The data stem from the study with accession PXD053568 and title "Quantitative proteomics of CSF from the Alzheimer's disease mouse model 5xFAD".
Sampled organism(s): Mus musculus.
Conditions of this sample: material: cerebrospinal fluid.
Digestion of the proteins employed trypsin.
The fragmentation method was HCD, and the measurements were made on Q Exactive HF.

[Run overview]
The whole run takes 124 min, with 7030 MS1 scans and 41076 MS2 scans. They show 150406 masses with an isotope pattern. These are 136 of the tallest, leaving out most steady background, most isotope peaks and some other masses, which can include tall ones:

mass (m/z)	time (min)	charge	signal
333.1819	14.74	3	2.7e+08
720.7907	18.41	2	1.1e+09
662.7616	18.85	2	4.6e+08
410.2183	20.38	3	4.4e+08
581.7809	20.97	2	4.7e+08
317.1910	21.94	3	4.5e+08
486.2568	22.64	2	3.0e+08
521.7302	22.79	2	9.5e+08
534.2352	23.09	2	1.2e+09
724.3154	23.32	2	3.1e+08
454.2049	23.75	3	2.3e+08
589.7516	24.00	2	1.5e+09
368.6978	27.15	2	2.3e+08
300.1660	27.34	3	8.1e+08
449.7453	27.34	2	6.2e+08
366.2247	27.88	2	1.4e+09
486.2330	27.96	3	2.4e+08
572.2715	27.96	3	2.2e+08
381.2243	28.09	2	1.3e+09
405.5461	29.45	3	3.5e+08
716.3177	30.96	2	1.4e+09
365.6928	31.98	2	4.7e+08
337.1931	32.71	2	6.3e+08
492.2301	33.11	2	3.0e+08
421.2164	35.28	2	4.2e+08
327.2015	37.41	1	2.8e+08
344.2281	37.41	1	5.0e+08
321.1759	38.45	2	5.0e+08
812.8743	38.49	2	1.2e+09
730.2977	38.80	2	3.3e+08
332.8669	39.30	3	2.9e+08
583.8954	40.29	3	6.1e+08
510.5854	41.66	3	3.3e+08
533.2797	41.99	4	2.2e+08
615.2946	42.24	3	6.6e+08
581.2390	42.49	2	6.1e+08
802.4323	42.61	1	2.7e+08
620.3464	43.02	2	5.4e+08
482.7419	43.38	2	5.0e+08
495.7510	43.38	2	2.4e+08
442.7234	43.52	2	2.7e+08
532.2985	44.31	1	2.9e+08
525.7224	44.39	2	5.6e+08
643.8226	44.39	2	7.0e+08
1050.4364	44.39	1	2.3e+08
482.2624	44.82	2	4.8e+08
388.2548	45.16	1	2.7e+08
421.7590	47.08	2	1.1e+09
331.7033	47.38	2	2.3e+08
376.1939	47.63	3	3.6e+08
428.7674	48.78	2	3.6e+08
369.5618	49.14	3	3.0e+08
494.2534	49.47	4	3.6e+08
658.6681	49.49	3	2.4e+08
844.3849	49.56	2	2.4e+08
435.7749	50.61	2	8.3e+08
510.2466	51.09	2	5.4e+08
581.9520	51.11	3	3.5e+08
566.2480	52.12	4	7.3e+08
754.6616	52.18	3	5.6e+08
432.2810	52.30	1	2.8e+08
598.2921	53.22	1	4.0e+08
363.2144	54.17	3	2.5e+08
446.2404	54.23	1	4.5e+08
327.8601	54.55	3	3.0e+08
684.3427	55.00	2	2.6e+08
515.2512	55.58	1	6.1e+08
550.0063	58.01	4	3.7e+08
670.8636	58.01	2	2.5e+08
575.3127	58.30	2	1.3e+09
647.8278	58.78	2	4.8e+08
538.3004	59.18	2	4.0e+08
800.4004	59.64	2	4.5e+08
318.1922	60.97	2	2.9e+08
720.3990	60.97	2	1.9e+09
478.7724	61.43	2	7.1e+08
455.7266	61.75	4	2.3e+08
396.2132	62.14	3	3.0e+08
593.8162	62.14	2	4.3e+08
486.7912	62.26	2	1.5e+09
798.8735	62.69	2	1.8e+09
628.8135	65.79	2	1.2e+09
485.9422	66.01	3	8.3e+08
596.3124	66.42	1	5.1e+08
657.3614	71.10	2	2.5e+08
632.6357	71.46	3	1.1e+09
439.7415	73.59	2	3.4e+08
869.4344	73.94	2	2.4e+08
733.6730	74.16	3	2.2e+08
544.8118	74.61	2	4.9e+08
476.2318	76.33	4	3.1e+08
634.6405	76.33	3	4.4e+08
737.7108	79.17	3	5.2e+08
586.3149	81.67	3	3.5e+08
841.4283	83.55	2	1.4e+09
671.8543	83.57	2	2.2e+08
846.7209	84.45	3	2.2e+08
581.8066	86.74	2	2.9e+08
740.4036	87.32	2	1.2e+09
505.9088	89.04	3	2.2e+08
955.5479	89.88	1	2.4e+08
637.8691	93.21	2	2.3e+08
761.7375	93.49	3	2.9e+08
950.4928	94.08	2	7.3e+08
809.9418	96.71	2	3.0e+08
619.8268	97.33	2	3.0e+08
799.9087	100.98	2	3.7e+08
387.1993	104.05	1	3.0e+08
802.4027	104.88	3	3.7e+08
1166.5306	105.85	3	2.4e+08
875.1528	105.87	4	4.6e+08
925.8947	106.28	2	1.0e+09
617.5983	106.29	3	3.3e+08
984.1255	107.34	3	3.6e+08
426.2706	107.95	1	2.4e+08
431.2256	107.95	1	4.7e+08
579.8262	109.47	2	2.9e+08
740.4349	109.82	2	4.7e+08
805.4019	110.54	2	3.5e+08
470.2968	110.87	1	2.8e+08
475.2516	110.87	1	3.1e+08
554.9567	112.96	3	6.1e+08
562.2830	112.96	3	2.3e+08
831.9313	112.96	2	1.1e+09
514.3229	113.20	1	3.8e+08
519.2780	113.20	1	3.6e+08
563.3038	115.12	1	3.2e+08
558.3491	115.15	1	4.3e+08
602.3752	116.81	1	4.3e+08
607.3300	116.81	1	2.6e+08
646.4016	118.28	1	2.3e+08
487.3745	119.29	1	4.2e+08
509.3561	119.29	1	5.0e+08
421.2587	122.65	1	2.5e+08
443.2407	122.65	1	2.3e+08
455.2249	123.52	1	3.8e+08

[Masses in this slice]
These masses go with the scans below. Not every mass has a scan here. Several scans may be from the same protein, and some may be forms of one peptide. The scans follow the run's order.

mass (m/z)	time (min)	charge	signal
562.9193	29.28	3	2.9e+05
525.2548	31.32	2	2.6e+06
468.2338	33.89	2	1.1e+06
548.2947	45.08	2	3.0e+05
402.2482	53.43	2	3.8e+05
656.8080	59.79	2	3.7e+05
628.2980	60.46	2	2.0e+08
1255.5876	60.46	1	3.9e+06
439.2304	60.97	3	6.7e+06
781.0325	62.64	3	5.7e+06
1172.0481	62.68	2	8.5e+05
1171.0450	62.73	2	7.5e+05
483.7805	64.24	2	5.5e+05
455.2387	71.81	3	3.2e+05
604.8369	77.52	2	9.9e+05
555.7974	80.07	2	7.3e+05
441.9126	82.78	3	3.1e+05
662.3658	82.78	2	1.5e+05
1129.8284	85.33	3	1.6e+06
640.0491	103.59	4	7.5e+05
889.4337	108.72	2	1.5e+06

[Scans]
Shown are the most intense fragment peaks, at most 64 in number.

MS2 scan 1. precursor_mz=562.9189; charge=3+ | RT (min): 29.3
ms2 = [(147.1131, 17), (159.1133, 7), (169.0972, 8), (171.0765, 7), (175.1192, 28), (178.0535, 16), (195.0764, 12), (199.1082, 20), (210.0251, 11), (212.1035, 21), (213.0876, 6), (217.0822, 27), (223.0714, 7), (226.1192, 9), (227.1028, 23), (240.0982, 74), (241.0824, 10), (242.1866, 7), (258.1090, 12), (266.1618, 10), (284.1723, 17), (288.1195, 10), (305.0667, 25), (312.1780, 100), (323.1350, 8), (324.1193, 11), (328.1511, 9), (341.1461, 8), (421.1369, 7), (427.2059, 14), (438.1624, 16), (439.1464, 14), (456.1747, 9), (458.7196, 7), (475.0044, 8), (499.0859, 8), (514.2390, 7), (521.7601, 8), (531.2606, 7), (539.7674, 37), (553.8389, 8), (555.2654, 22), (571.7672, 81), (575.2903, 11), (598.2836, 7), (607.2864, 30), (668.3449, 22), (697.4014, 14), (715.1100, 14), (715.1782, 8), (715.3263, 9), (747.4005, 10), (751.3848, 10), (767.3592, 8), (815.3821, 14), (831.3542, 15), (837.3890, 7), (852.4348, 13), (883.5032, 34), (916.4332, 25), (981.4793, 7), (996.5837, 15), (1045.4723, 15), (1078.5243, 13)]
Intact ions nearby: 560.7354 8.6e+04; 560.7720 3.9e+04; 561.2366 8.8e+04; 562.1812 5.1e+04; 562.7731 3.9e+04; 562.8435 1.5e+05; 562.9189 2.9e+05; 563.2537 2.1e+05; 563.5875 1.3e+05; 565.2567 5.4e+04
Fragment ions: y1+ at 175.1192 | y2+ at 312.1780 | y3+ at 427.2059 | y4+ at 555.2654 | y5+ at 668.3449 | y6+ at 815.3821 | y7+ at 916.4332 | y7++ at 458.7196 | y8+ at 1045.4723 | y9++ at 571.7672 | y10++ at 607.2864 | y12++ at 715.3263 | b2+ at 258.1090 | y6-CH4SO+ at 751.3848 | y7-CH4SO+ at 852.4348 | y8-CH4SO+ at 981.4793 | y8-H2O++ at 514.2390 | y9-CH4SO+ at 1078.5243 | y9-CH4SO++ at 539.7674 | y10-CH4SO++ at 575.2903 | y10-H2O++ at 598.2836 | b2-H2O+ at 240.0982 | b2-NH3+ at 241.0824 | b3-H2O+ at 341.1461 | b4-H2O+ at 456.1747 | internal-AP at 169.0972 | internal-PE-CO at 199.1082 | internal-TD at 217.0822 | internal-PE at 227.1028 | internal-TDA at 288.1195 | internal-PET at 328.1511
Peptide candidates:
#1 EQTDAPETM[Oxidation]LQDHR (prob. 0.99)
Protein: Receptor-type tyrosine-protein phosphatase N2 (Ptprn2, P80560)

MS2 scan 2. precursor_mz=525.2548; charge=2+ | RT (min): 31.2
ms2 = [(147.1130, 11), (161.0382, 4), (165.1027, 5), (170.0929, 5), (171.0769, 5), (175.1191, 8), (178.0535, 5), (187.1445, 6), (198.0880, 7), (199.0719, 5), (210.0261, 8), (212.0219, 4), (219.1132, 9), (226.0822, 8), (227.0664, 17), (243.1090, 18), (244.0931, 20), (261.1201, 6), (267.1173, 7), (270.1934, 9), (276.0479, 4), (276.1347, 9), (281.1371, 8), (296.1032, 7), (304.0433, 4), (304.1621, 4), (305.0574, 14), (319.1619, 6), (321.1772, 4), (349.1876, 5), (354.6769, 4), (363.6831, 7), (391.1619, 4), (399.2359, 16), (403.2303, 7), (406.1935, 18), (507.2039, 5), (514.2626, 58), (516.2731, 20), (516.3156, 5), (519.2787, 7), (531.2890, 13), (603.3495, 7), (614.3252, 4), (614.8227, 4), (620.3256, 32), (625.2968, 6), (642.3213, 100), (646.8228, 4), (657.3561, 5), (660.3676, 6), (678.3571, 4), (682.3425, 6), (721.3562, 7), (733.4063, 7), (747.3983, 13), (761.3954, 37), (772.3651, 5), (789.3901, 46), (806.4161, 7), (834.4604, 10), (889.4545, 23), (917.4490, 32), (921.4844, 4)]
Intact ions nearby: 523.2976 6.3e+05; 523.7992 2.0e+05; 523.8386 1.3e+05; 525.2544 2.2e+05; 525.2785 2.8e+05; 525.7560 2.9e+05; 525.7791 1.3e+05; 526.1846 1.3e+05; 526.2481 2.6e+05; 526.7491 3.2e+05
Fragment ions: y2+ at 261.1201 | b2+ at 270.1934 | b3+ at 399.2359 | b4+ at 514.2626 | b5+ at 642.3213 | b6+ at 789.3901 | b7+ at 917.4490 | y2-H2O+ at 243.1090 | y2-NH3+ at 244.0931 | y3-NH3+ at 391.1619 | b5-NH3+ at 625.2968 | b6-NH3+ at 772.3651 | a5+ at 614.3252 | a6+ at 761.3954 | a7+ at 889.4545
Peptide candidates:
#1 RLEDQFQN (prob. 0.99)
Protein: Receptor-type tyrosine-protein phosphatase N2 (Ptprn2, P80560)

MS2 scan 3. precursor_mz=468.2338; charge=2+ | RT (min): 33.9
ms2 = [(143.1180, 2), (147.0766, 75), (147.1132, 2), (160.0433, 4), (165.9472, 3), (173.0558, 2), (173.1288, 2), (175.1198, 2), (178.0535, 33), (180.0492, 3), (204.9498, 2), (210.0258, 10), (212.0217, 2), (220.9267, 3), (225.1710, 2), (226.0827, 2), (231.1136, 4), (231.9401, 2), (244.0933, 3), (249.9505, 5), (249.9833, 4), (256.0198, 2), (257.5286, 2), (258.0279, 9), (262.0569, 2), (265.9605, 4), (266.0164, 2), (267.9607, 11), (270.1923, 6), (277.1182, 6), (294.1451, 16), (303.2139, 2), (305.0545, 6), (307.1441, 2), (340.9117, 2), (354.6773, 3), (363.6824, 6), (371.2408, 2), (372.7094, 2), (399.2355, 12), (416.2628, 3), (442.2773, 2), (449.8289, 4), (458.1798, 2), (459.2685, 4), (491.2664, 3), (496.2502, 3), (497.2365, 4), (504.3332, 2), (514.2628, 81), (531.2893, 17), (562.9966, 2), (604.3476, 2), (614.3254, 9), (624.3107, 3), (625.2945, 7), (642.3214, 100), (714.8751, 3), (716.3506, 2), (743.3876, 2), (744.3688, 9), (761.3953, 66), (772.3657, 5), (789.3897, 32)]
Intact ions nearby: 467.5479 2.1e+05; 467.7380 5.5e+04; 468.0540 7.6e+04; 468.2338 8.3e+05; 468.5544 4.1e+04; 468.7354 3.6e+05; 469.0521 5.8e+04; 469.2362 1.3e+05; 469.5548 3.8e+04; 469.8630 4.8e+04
Against scan 2, this peptide measures about 114.04 Da lighter. The peaks in common include that scan's b2+, b3+, b4+, b5+ and b6+. Moved by the same mass: that scan's y2+ to 147.0766 (y1+ here).
Fragment ions: y1+ at 147.0766 | y2+ at 294.1451 | b2+ at 270.1923 | b3+ at 399.2355 | b4+ at 514.2628 | b5+ at 642.3214 | b6+ at 789.3897 | y2-NH3+ at 277.1182 | b4-H2O+ at 496.2502 | b4-NH3+ at 497.2365 | b5-H2O+ at 624.3107 | b5-NH3+ at 625.2945 | b6-NH3+ at 772.3657 | a3+ at 371.2408 | a5+ at 614.3254 | a6+ at 761.3953 | internal-DQ at 244.0933
Peptide candidates:
#1 RLEDQFQ (prob. 0.98)
Protein: Receptor-type tyrosine-protein phosphatase N2 (Ptprn2, P80560)

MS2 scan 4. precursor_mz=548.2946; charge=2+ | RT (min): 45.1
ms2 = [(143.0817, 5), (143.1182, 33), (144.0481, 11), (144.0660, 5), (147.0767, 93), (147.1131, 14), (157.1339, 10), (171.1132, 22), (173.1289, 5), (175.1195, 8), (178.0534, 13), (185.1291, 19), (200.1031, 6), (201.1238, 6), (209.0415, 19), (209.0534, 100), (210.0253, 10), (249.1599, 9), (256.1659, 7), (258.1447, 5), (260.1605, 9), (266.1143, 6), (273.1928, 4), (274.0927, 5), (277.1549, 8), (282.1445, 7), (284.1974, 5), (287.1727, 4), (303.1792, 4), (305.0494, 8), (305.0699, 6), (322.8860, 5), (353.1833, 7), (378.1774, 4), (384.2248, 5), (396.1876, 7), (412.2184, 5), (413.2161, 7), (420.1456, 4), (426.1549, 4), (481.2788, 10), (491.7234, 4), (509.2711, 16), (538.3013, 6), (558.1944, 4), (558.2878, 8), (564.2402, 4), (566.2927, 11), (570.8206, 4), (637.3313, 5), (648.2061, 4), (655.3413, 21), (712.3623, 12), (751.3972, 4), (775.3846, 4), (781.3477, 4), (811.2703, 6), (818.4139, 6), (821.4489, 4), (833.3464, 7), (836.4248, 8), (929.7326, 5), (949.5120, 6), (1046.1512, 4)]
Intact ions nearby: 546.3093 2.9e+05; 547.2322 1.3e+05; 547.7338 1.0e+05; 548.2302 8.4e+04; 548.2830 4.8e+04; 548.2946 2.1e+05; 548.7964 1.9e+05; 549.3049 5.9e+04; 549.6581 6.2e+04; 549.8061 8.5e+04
Fragment ions: y1+ at 147.0767 | y2+ at 260.1605 | y6+ at 558.2878 | y7+ at 655.3413 | y8+ at 712.3623 | b2+ at 185.1291 | b3+ at 256.1659 | b4+ at 384.2248 | b6+ at 538.3013 | b10+ at 836.4248 | b11+ at 949.5120 | y7-H2O+ at 637.3313 | b10-H2O+ at 818.4139 | a2+ at 157.1339 | internal-PPS at 282.1445 | internal-PPSGG at 396.1876 | internal-PSGGL at 412.2184 | internal-PPSGGL at 509.2711
Peptide candidates:
#1 LAAQGPPSGGLQ (prob. 0.99)
Protein: Receptor-type tyrosine-protein phosphatase N2 (Ptprn2, P80560)

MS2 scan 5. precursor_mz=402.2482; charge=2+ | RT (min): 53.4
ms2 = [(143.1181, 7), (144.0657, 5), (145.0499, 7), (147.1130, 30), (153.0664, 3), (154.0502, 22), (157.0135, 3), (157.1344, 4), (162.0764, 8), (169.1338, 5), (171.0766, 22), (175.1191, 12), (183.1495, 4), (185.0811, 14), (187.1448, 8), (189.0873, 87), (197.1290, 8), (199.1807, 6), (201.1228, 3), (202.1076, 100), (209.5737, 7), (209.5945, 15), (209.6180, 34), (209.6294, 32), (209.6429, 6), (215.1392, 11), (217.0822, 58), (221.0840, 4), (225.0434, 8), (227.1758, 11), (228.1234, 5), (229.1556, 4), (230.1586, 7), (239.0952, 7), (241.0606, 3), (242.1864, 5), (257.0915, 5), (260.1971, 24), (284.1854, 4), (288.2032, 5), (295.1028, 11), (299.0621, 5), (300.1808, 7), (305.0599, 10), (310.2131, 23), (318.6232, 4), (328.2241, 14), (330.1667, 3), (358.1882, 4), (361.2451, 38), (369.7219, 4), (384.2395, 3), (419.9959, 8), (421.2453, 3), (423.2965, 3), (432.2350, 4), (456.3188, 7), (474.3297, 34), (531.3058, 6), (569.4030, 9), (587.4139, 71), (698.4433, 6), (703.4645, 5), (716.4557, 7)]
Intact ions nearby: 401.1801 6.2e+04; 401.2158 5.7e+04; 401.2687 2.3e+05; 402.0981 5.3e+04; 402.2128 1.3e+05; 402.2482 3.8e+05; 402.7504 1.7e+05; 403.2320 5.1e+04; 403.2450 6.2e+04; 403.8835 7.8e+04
Fragment ions: y1+ at 147.1130 | y2+ at 260.1971 | y3+ at 361.2451 | y4+ at 474.3297 | y5+ at 587.4139 | y6+ at 716.4557 | b2+ at 217.0822 | b3+ at 330.1667 | y2-H2O+ at 242.1864 | y4-H2O+ at 456.3188 | y4-NH3++ at 229.1556 | y5-H2O+ at 569.4030 | y6-H2O+ at 698.4433 | a2+ at 189.0873 | internal-LT-CO at 187.1448 | internal-LT-H2O at 197.1290 | internal-IL-CO at 199.1807 | internal-LT at 215.1392 | internal-IL at 227.1758 | internal-ILT-H2O at 310.2131 | internal-ILT at 328.2241
Peptide candidates:
#1 SEILTLK (prob. 0.99)
Protein: Autotaxin (Enpp2, Q9R1E6)

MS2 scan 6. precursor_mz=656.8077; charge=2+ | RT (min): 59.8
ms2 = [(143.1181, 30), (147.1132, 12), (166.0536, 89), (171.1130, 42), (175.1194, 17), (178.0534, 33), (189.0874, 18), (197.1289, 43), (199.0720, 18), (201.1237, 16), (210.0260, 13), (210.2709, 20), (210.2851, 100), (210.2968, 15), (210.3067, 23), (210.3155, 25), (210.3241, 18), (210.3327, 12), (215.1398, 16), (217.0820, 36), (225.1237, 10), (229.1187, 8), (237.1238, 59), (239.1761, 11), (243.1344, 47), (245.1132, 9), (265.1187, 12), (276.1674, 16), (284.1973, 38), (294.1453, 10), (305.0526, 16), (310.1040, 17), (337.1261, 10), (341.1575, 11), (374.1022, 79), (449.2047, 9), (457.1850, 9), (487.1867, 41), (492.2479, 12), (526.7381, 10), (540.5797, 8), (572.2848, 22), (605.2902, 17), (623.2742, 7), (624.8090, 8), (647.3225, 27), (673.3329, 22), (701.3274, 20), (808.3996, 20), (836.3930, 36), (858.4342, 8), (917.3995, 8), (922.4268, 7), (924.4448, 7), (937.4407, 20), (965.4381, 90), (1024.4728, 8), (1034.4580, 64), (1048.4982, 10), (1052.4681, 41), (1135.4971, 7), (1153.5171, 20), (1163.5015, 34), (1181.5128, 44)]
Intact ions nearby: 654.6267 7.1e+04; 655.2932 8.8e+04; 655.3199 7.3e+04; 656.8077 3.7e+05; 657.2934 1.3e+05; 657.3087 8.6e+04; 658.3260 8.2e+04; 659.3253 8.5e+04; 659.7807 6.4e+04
Fragment ions: y8+ at 1048.4982 | b2+ at 265.1187 | b4+ at 572.2848 | b5+ at 673.3329 | b6+ at 836.3930 | b7+ at 965.4381 | b8+ at 1052.4681 | b8++ at 526.7381 | b9+ at 1181.5128 | y2-H2O+ at 243.1344 | y7-H2O+ at 917.3995 | b8-H2O+ at 1034.4580 | b9-H2O+ at 1163.5015 | a2+ at 237.1238 | a6+ at 808.3996 | a7+ at 937.4407 | a8+ at 1024.4728 | a9+ at 1153.5171
Peptide candidates:
#1 TYLH[Carbamidomethyl]TYESEI (prob. 0.75)
Protein: Autotaxin (Enpp2, Q9R1E6), if the peptide is right

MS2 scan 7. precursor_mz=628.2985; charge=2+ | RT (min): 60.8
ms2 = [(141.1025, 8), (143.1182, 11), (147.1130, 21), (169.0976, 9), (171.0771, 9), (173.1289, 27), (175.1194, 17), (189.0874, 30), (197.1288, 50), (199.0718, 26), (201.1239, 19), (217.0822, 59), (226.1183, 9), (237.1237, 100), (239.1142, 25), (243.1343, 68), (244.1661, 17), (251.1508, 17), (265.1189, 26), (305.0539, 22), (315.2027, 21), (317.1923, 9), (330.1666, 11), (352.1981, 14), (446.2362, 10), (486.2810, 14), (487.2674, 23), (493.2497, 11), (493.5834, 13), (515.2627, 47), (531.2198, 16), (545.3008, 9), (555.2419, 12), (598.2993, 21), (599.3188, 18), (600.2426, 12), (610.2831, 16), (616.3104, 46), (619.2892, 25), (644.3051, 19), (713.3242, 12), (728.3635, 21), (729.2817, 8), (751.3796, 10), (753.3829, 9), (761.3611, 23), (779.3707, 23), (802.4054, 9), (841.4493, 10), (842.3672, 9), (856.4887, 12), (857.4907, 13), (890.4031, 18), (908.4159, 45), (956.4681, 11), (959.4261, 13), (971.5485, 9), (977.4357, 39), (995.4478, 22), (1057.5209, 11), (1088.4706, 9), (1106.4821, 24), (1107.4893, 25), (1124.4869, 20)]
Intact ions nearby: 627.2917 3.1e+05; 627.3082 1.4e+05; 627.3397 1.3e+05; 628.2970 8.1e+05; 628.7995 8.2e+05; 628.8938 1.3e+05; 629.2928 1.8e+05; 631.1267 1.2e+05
Fragment ions: b2+ at 265.1189 | b4+ at 515.2627 | b5+ at 616.3104 | b6+ at 779.3707 | b7+ at 908.4159 | b8+ at 995.4478 | b9+ at 1124.4869 | y2-H2O+ at 243.1343 | y3-H2O+ at 330.1666 | b5-H2O+ at 598.2993 | b6-H2O+ at 761.3611 | b7-H2O+ at 890.4031 | b8-H2O+ at 977.4357 | b9-H2O+ at 1106.4821 | a2+ at 237.1237 | a4+ at 487.2674 | a6+ at 751.3796 | parent-H2O++ at 619.2892 | internal-ES-CO at 189.0874 | internal-ES-H2O at 199.0718 | internal-ES at 217.0822 | internal-HT at 239.1142 | internal-LH at 251.1508 | internal-LHT at 352.1981 | internal-HTYE at 531.2198 | b9-H2O+ isotope at 1107.4893
Peptide candidates:
#1 TYLHTYESEI (prob. 0.95)
Protein: Autotaxin (Enpp2, Q9R1E6)

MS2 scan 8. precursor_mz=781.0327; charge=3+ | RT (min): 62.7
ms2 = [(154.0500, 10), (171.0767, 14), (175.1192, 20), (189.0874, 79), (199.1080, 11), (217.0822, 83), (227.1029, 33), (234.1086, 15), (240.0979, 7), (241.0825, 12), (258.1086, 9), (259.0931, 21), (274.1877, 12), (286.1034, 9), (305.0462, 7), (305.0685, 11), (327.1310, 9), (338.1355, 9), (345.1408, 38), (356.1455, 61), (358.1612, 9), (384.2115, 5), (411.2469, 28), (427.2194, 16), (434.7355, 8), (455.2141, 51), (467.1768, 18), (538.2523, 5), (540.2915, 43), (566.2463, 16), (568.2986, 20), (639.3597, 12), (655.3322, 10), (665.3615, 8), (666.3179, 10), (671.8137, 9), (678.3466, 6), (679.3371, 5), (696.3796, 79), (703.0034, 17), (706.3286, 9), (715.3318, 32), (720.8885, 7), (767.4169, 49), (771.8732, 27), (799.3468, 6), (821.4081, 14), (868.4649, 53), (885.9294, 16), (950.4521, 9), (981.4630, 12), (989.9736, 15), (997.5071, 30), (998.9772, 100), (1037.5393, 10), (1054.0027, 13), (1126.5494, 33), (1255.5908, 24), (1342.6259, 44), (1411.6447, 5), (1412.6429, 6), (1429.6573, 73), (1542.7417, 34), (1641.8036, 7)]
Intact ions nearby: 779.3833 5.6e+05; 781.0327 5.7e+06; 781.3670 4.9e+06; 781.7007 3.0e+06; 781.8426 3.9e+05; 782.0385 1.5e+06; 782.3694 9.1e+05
Fragment ions: y1+ at 175.1192 | y2+ at 274.1877 | y3+ at 411.2469 | y4+ at 540.2915 | y5+ at 639.3597 | y6+ at 696.3796 | y7+ at 767.4169 | y7++ at 384.2115 | y8+ at 868.4649 | y8++ at 434.7355 | y9+ at 997.5071 | y10+ at 1126.5494 | y11+ at 1255.5908 | y12+ at 1342.6259 | y12++ at 671.8137 | y13+ at 1429.6573 | y13++ at 715.3318 | y14+ at 1542.7417 | y14++ at 771.8732 | y15+ at 1641.8036 | y15++ at 821.4081 | y16++ at 885.9294 | y17++ at 950.4521 | y18++ at 998.9772 | y18+++ at 666.3179 | b2+ at 217.0822 | b3+ at 345.1408 | b7+ at 799.3468 | y13-H2O+ at 1411.6447 | y13-NH3+ at 1412.6429 | y13-H2O++ at 706.3286 | y18-H2O++ at 989.9736 | y19-H2O++ at 1054.0027 | b3-H2O+ at 327.1310 | a2+ at 189.0874 | internal-PE-CO at 199.1080 | internal-PE at 227.1029 | internal-EQ-H2O at 240.0979 | internal-EE-H2O at 241.0825 | internal-EQ at 258.1086 | internal-EE at 259.0931 | internal-PEE-H2O at 338.1355 | internal-PEE at 356.1455 | internal-EEV at 358.1612 | internal-PEEV at 455.2141 | internal-PEEVL at 568.2986 | internal-PEEVLS at 655.3322
Peptide candidates:
#1 SEQPEEVLSSEEETAGVEHVR (prob. 0.99)
Protein: Receptor-type tyrosine-protein phosphatase N2 (Ptprn2, P80560)

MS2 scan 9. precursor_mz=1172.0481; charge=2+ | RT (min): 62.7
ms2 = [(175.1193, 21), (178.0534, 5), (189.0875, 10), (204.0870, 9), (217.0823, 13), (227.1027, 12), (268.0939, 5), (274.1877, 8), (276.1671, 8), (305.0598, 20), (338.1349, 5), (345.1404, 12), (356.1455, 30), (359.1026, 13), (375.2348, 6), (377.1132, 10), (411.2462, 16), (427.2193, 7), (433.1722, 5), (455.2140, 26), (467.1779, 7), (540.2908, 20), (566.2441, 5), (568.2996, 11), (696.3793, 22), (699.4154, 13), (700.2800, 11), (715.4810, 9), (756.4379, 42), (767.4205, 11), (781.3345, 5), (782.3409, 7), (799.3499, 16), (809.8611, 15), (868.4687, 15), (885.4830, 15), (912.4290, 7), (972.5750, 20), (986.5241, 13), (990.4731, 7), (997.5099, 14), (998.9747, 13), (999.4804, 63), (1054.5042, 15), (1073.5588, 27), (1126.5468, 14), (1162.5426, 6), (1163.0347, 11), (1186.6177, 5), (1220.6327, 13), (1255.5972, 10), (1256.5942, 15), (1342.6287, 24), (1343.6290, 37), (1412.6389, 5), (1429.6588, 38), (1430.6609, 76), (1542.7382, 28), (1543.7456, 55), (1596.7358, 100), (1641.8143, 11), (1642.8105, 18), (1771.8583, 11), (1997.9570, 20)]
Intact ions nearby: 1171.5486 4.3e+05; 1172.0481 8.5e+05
Fragment ions: y1+ at 175.1193 | y2+ at 274.1877 | y3+ at 411.2462 | y4+ at 540.2908 | y6+ at 696.3793 | y7+ at 767.4205 | y8+ at 868.4687 | y9+ at 997.5099 | y10+ at 1126.5468 | y11+ at 1255.5972 | y12+ at 1342.6287 | y13+ at 1429.6588 | y14+ at 1542.7382 | y15+ at 1641.8143 | y18++ at 998.9747 | b2+ at 217.0823 | b3+ at 345.1404 | b6+ at 700.2800 | b7+ at 799.3499 | b8+ at 912.4290 | y13-NH3+ at 1412.6389 | y18-NH3++ at 990.4731 | y19-NH3++ at 1054.5042 | b7-H2O+ at 781.3345 | a2+ at 189.0875 | parent-NH3++ at 1162.5426 | internal-PEE-H2O at 338.1349 | internal-PEE at 356.1455 | internal-PEEV at 455.2140 | internal-PEEVL at 568.2996 | b7-H2O+ isotope at 782.3409 | y18++ isotope at 999.4804 | parent-NH3++ isotope at 1163.0347 | y11+ isotope at 1256.5942 | y12+ isotope at 1343.6290 | y13+ isotope at 1430.6609 | y14+ isotope at 1543.7456 | y15+ isotope at 1642.8105
Peptide candidates:
#1 SEQPEEVLSSEEETAGVEHVR at M+2 (prob. 0.99)
Protein: Receptor-type tyrosine-protein phosphatase N2 (Ptprn2, P80560)

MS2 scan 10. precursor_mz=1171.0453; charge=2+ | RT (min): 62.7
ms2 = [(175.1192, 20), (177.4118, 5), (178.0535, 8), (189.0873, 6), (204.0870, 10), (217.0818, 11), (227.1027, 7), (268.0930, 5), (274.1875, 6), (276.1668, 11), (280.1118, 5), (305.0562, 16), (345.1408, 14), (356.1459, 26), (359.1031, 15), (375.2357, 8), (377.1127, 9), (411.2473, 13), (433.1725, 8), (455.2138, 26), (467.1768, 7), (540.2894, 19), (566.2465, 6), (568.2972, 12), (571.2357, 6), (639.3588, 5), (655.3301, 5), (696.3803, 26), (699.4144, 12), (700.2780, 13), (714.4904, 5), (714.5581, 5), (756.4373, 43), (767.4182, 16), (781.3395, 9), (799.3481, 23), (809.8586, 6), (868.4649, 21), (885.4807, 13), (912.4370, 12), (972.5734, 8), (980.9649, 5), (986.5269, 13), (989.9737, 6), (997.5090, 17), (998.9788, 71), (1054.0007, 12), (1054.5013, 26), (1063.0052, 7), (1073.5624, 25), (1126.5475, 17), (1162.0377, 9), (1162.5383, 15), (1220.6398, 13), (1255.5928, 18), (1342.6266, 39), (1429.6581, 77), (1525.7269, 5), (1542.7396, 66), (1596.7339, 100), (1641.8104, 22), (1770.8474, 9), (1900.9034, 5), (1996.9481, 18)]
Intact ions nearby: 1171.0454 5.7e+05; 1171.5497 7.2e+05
Same neutral mass as scan 8, at another charge and at about the same time. Shared peaks include that scan's y9+, y10+, y11+, y12+, y13+, y14+, y15+ and y18++.
Fragment ions: y1+ at 175.1192 | y2+ at 274.1875 | y3+ at 411.2473 | y4+ at 540.2894 | y5+ at 639.3588 | y6+ at 696.3803 | y7+ at 767.4182 | y8+ at 868.4649 | y9+ at 997.5090 | y10+ at 1126.5475 | y11+ at 1255.5928 | y12+ at 1342.6266 | y13+ at 1429.6581 | y14+ at 1542.7396 | y15+ at 1641.8104 | y16+ at 1770.8474 | y18+ at 1996.9481 | y18++ at 998.9788 | y19++ at 1063.0052 | b2+ at 217.0818 | b3+ at 345.1408 | b5+ at 571.2357 | b6+ at 700.2780 | b7+ at 799.3481 | b8+ at 912.4370 | y14-NH3+ at 1525.7269 | y18-H2O++ at 989.9737 | y19-H2O++ at 1054.0007 | y19-NH3++ at 1054.5013 | b7-H2O+ at 781.3395 | a2+ at 189.0873 | parent-H2O++ at 1162.0377 | parent-NH3++ at 1162.5383 | internal-PE at 227.1027 | internal-PEE at 356.1459 | internal-PEEV at 455.2138 | internal-PEEVL at 568.2972 | internal-PEEVLS at 655.3301
Peptide candidates:
#1 SEQPEEVLSSEEETAGVEHVR (prob. 0.99)
Protein: Receptor-type tyrosine-protein phosphatase N2 (Ptprn2, P80560)

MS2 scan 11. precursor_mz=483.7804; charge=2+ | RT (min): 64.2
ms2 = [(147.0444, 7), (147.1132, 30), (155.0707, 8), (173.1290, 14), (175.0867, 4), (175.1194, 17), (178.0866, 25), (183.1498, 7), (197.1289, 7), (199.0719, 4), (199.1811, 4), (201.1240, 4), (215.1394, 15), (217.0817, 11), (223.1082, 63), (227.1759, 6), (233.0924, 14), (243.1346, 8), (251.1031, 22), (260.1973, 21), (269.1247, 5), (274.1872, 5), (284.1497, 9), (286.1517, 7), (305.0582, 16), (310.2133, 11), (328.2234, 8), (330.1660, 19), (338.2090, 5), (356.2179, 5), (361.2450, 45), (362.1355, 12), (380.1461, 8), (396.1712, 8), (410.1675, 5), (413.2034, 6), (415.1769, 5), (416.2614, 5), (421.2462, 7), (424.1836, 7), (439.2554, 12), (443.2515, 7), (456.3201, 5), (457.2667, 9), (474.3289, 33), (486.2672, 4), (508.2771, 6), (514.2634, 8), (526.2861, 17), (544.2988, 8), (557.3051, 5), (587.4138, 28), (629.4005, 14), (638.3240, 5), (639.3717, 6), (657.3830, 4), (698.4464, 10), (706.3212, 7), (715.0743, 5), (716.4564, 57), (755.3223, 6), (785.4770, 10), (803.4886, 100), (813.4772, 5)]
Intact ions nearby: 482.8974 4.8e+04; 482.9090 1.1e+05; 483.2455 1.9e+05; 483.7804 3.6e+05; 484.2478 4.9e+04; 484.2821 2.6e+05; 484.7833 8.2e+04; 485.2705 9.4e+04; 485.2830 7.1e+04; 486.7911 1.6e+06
Compared with scan 5, the neutral mass is about 163.06 Da heavier. Shared peaks include scan 5's y1+, y2+, y3+, y4+, y5+ and y6+. Shifted by that mass: scan 5's b2+ to 380.1461 (b3+ here).
Fragment ions: y1+ at 147.1132 | y2+ at 260.1973 | y3+ at 361.2450 | y4+ at 474.3289 | y5+ at 587.4138 | y6+ at 716.4564 | y7+ at 803.4886 | b2+ at 251.1031 | b3+ at 380.1461 | y4-H2O+ at 456.3201 | y6-H2O+ at 698.4464 | y7-H2O+ at 785.4770 | b2-H2O+ at 233.0924 | b3-H2O+ at 362.1355 | a2+ at 223.1082 | internal-LT-H2O at 197.1289 | internal-SE-H2O at 199.0719 | internal-IL-CO at 199.1811 | internal-LT at 215.1394 | internal-SE at 217.0817 | internal-IL at 227.1759 | internal-EI at 243.1346 | internal-ILT-H2O at 310.2133 | internal-ILT at 328.2234 | internal-SEI at 330.1660 | internal-EIL-H2O at 338.2090 | internal-EIL at 356.2179 | internal-SEIL at 443.2515 | internal-EILT at 457.2667
Peptide candidates:
#1 YSEILTLK (prob. 0.99)
Protein: Autotaxin (Enpp2, Q9R1E6)

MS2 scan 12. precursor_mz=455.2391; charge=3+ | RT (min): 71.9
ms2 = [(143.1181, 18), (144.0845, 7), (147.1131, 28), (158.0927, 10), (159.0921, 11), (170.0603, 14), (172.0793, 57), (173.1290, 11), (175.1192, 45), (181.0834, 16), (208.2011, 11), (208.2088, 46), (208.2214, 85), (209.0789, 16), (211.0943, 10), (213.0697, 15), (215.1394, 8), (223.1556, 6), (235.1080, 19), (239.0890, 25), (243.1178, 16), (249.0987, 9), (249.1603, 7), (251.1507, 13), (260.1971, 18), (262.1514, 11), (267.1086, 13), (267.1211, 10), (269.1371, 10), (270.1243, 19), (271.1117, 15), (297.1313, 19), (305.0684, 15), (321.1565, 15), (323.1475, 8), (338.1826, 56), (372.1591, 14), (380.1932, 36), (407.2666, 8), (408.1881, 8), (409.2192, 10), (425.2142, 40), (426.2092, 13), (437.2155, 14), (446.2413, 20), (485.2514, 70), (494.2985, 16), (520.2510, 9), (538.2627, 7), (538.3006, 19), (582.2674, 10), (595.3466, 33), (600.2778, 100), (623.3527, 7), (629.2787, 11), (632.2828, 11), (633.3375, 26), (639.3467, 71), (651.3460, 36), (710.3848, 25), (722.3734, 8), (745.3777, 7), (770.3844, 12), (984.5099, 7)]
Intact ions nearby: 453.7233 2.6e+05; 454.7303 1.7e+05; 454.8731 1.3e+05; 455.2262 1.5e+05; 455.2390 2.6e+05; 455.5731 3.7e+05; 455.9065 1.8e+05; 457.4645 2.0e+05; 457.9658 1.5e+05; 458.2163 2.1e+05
Fragment ions: y1+ at 175.1192 | y2+ at 338.1826 | y3+ at 485.2514 | y4+ at 600.2778 | y6+ at 770.3844 | y8+ at 984.5099 | b3+ at 380.1932 | b6+ at 651.3460 | y1-NH3+ at 158.0927 | y2-NH3+ at 321.1565 | y4-H2O+ at 582.2674 | b6-H2O+ at 633.3375 | a2+ at 215.1394 | a6+ at 623.3527 | internal-HLTG at 409.2192
Peptide candidates:
#1 IEHLTGLDFYR (prob. 0.99)
Protein: Autotaxin (Enpp2, Q9R1E6)

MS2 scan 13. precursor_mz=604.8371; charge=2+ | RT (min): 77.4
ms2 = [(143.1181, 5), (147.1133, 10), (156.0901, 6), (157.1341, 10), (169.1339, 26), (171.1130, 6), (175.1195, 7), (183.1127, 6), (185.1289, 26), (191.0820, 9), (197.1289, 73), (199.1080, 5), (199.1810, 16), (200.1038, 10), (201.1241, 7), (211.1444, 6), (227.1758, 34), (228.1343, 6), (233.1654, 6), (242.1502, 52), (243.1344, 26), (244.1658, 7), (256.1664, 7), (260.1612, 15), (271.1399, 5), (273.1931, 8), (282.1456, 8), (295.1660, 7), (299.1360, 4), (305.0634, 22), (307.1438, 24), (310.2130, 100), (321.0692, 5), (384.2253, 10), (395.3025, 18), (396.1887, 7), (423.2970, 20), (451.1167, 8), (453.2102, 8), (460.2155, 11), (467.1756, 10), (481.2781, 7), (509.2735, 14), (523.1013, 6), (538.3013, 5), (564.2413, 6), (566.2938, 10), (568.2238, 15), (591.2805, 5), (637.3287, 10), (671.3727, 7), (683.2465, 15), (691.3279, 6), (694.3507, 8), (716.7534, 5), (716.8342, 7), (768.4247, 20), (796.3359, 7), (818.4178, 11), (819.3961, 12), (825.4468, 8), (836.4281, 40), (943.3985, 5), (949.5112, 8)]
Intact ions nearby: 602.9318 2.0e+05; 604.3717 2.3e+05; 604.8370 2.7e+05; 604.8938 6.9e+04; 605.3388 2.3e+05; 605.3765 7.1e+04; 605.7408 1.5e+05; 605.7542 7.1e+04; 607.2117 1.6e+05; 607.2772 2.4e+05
Compared with scan 4, this peptide measures about 113.09 Da heavier. Recurring here: scan 4's b2+, b3+, b4+, b6+, b10+ and b11+. Shifted by that mass: that scan's y1+ to 260.1612 (y2+ here), y6+ to 671.3727 (y7+ here), y7+ to 768.4247 (y8+ here), y8+ to 825.4468 (y9+ here).
Fragment ions: y2+ at 260.1612 | y7+ at 671.3727 | y8+ at 768.4247 | y9+ at 825.4468 | b2+ at 185.1289 | b3+ at 256.1664 | b4+ at 384.2253 | b6+ at 538.3013 | b10+ at 836.4281 | b11+ at 949.5112 | y2-H2O+ at 242.1502 | y2-NH3+ at 243.1344 | b10-H2O+ at 818.4178 | b10-NH3+ at 819.3961 | a2+ at 157.1341 | internal-GGL at 228.1343 | internal-AAQ at 271.1399 | internal-PPS at 282.1456 | internal-PSGG at 299.1360 | internal-PPSGG at 396.1887 | internal-PPSGGL at 509.2735
Peptide candidates:
#1 LAAQGPPSGGLQL (prob. 0.99)
Protein: Receptor-type tyrosine-protein phosphatase N2 (Ptprn2, P80560)

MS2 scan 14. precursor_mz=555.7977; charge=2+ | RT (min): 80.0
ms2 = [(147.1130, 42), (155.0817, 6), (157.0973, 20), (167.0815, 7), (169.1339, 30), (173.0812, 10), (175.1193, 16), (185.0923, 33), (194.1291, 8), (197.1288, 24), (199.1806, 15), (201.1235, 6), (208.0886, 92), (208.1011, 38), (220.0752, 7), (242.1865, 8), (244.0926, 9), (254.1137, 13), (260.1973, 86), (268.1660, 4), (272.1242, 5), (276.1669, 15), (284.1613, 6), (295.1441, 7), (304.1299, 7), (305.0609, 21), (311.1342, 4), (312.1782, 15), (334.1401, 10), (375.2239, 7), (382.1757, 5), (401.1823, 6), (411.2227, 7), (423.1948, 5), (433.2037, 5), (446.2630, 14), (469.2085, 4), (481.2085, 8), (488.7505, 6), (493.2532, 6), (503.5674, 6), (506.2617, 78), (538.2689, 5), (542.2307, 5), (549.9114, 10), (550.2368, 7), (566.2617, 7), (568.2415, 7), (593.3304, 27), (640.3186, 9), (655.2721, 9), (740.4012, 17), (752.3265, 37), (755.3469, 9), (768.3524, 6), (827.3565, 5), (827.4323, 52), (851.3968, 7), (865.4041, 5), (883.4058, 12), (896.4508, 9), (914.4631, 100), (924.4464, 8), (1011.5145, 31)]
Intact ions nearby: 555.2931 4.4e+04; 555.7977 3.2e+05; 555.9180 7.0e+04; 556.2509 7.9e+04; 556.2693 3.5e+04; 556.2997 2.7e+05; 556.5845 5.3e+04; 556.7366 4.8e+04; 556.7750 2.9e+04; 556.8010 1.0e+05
Fragment ions: y1+ at 147.1130 | y2+ at 260.1973 | y3+ at 375.2239 | y4+ at 446.2630 | y5+ at 593.3304 | y6+ at 740.4012 | y7+ at 827.4323 | y8+ at 914.4631 | y9+ at 1011.5145 | y9++ at 506.2617 | b2+ at 197.1288 | b3+ at 284.1613 | b8+ at 851.3968 | y2-H2O+ at 242.1865 | y8-H2O+ at 896.4508 | a2+ at 169.1339 | internal-PS-CO at 157.0973 | internal-PS-H2O at 167.0815 | internal-PS at 185.0923 | internal-PSS-H2O at 254.1137 | internal-PSS at 272.1242 | internal-FF at 295.1441 | internal-FAD at 334.1401 | internal-SFF at 382.1757 | internal-SSFF at 469.2085 | internal-FFAD at 481.2085 | internal-PSSFF at 566.2617
Peptide candidates:
#1 VPSSFFADIK (prob. 0.99)
Protein: Receptor-type tyrosine-protein phosphatase N2 (Ptprn2, P80560)

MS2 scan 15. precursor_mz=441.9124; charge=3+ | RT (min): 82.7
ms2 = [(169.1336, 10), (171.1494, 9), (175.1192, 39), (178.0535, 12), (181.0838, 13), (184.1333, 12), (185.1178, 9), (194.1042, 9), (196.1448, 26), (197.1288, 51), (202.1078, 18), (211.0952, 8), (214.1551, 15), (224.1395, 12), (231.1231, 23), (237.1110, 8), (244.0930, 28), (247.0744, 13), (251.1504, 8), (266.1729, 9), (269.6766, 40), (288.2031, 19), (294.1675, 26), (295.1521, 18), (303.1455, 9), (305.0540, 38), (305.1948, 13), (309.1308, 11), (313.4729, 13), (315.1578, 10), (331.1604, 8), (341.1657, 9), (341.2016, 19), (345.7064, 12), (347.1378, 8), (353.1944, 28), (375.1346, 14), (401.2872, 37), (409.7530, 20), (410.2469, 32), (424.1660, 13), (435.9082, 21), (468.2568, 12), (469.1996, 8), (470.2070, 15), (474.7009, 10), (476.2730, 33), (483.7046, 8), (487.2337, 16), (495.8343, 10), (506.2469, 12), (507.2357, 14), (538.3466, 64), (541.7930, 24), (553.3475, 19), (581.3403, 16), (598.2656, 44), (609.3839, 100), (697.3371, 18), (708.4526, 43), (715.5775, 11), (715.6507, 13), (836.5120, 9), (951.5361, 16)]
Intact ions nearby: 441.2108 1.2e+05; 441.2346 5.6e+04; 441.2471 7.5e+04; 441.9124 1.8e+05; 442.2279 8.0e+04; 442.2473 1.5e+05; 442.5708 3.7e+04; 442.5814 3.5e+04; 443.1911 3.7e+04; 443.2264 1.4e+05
Fragment ions: y1+ at 175.1192 | y2+ at 288.2031 | y3+ at 401.2872 | y4+ at 538.3466 | y4++ at 269.6766 | y5+ at 609.3839 | y5++ at 305.1948 | y6+ at 708.4526 | y7+ at 836.5120 | y8+ at 951.5361 | y8++ at 476.2730 | y9++ at 541.7930 | y7-NH3++ at 410.2469 | b2-H2O+ at 224.1395 | b4-H2O+ at 470.2070 | b5-H2O+ at 598.2656 | b6-H2O+ at 697.3371 | a2+ at 214.1551 | parent-H2O+++ at 435.9082 | internal-DQ at 244.0930 | internal-MD at 247.0744 | internal-HI at 251.1504 | internal-MDQ at 375.1346
Peptide candidates:
#1 QLMDQVAHILR (prob. 0.99)
Protein: Receptor-type tyrosine-protein phosphatase N2 (Ptprn2, P80560)

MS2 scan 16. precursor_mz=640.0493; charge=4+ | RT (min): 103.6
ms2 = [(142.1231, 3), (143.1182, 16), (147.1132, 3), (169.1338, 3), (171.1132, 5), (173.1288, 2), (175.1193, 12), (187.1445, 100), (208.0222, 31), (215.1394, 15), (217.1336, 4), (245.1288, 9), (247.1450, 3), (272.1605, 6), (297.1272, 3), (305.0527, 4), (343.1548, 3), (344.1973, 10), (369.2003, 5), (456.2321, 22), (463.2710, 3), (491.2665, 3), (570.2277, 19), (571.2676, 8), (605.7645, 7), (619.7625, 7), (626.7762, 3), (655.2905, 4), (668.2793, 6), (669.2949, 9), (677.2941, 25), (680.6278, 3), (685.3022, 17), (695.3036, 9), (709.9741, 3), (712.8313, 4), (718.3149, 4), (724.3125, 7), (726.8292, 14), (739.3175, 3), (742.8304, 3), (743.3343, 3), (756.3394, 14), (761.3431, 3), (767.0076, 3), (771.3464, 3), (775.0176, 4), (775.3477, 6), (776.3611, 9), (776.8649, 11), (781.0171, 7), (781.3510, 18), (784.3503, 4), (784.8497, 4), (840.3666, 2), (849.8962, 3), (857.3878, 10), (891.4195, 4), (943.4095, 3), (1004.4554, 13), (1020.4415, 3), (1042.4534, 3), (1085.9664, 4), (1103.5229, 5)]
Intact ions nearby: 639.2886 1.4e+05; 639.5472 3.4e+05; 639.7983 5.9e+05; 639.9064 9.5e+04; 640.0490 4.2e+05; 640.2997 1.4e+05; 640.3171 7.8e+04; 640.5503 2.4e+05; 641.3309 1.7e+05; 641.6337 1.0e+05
Fragment ions: y1+ at 175.1193 | y3+ at 369.2003 | y4+ at 456.2321 | y8+ at 857.3878 | y14++ at 742.8304 | b17++ at 849.8962 | b23+++ at 775.3477 | y8-NH3+ at 840.3666 | b16-NH3++ at 776.8649 | y14++ isotope at 743.3343
Peptide candidates:
#1 EEKADSVAGAIQSDPAEGSQESHGR at M+2 (prob. 0.40)
Protein: Receptor-type tyrosine-protein phosphatase N2 (Ptprn2, P80560), if the peptide is right

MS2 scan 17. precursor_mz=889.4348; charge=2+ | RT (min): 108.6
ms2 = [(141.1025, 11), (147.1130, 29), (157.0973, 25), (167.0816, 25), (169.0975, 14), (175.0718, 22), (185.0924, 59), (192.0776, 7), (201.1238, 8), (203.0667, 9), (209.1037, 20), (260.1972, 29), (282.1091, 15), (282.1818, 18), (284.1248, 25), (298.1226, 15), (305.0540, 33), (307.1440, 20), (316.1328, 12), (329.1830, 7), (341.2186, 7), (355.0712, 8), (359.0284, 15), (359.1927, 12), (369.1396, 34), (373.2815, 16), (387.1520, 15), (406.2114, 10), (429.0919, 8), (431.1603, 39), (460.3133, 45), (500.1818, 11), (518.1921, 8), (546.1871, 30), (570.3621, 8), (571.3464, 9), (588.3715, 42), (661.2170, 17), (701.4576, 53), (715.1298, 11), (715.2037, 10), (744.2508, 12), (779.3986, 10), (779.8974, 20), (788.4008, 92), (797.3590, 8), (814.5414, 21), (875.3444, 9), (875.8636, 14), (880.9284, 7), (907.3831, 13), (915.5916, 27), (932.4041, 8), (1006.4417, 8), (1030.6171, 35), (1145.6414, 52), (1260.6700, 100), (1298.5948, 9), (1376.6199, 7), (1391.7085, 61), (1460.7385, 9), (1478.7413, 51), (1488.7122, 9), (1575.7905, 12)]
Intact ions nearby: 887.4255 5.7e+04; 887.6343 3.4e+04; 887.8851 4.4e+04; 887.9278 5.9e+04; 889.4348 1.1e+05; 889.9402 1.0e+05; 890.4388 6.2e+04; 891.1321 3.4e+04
Fragment ions: y1+ at 147.1130 | y2+ at 260.1972 | y3+ at 373.2815 | y4+ at 460.3133 | y5+ at 588.3715 | y6+ at 701.4576 | y7+ at 814.5414 | y8+ at 915.5916 | y9+ at 1030.6171 | y10+ at 1145.6414 | y11+ at 1260.6700 | y12+ at 1391.7085 | y13+ at 1478.7413 | y14+ at 1575.7905 | y14++ at 788.4008 | b2+ at 203.0667 | b4+ at 387.1520 | b5+ at 518.1921 | y5-H2O+ at 570.3621 | y5-NH3+ at 571.3464 | y13-H2O+ at 1460.7385 | y14-H2O++ at 779.3986 | b3-H2O+ at 282.1091 | b4-H2O+ at 369.1396 | b5-H2O+ at 500.1818 | a2+ at 175.0718 | internal-SP-CO at 157.0973 | internal-SP-H2O at 167.0816 | internal-SP at 185.0924 | internal-SL at 201.1238 | internal-PSM-H2O at 298.1226 | internal-PSM at 316.1328 | internal-LQS at 329.1830 | internal-PSMD at 431.1603 | internal-PSMDD at 546.1871 | internal-PSMDDD at 661.2170
Peptide candidates:
#1 DSPSMDDDTLLQSLLK (prob. 0.99)
Protein: Receptor-type tyrosine-protein phosphatase N2 (Ptprn2, P80560)

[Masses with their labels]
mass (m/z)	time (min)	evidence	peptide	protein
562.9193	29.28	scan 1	EQTDAPETM[Oxidation]LQDHR	Ptprn2
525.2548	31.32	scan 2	RLEDQFQN	Ptprn2
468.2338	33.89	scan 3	RLEDQFQ	Ptprn2
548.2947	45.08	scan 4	LAAQGPPSGGLQ	Ptprn2
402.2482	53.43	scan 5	SEILTLK	Enpp2
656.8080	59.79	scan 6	TYLH[Carbamidomethyl]TYESEI (uncertain)	Enpp2, if the peptide is right
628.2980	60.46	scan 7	TYLHTYESEI	Enpp2
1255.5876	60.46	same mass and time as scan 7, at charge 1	TYLHTYESEI	Enpp2
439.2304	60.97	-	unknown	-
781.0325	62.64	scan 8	SEQPEEVLSSEEETAGVEHVR	Ptprn2
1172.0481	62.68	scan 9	SEQPEEVLSSEEETAGVEHVR at M+2	Ptprn2
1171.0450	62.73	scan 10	SEQPEEVLSSEEETAGVEHVR	Ptprn2
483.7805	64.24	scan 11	YSEILTLK	Enpp2
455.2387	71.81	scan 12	IEHLTGLDFYR	Enpp2
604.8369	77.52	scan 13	LAAQGPPSGGLQL	Ptprn2
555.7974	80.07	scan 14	VPSSFFADIK	Ptprn2
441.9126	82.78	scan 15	QLMDQVAHILR	Ptprn2
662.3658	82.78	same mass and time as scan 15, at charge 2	QLMDQVAHILR	Ptprn2
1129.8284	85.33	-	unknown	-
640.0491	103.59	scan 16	EEKADSVAGAIQSDPAEGSQESHGR at M+2 (only a guess)	Ptprn2, if the peptide is right
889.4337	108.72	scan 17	DSPSMDDDTLLQSLLK	Ptprn2

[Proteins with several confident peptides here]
- Scans 1, 2, 3, 4, 8, 9, 10, 13, 14, 15 and 17: 9 peptides of Receptor-type tyrosine-protein phosphatase N2 (Ptprn2, P80560). These scans cover residues 290-305, 353-366, 414-434, 455-462, 476-488 and 514-534 of its 1001 residues. Scan 16 may belong here too.
- Scans 5, 7, 11 and 12: 4 peptides of Autotaxin (Enpp2, Q9R1E6). These scans cover residues 829-839 and 845-862 of its 862 residues. Scan 6 may belong here too.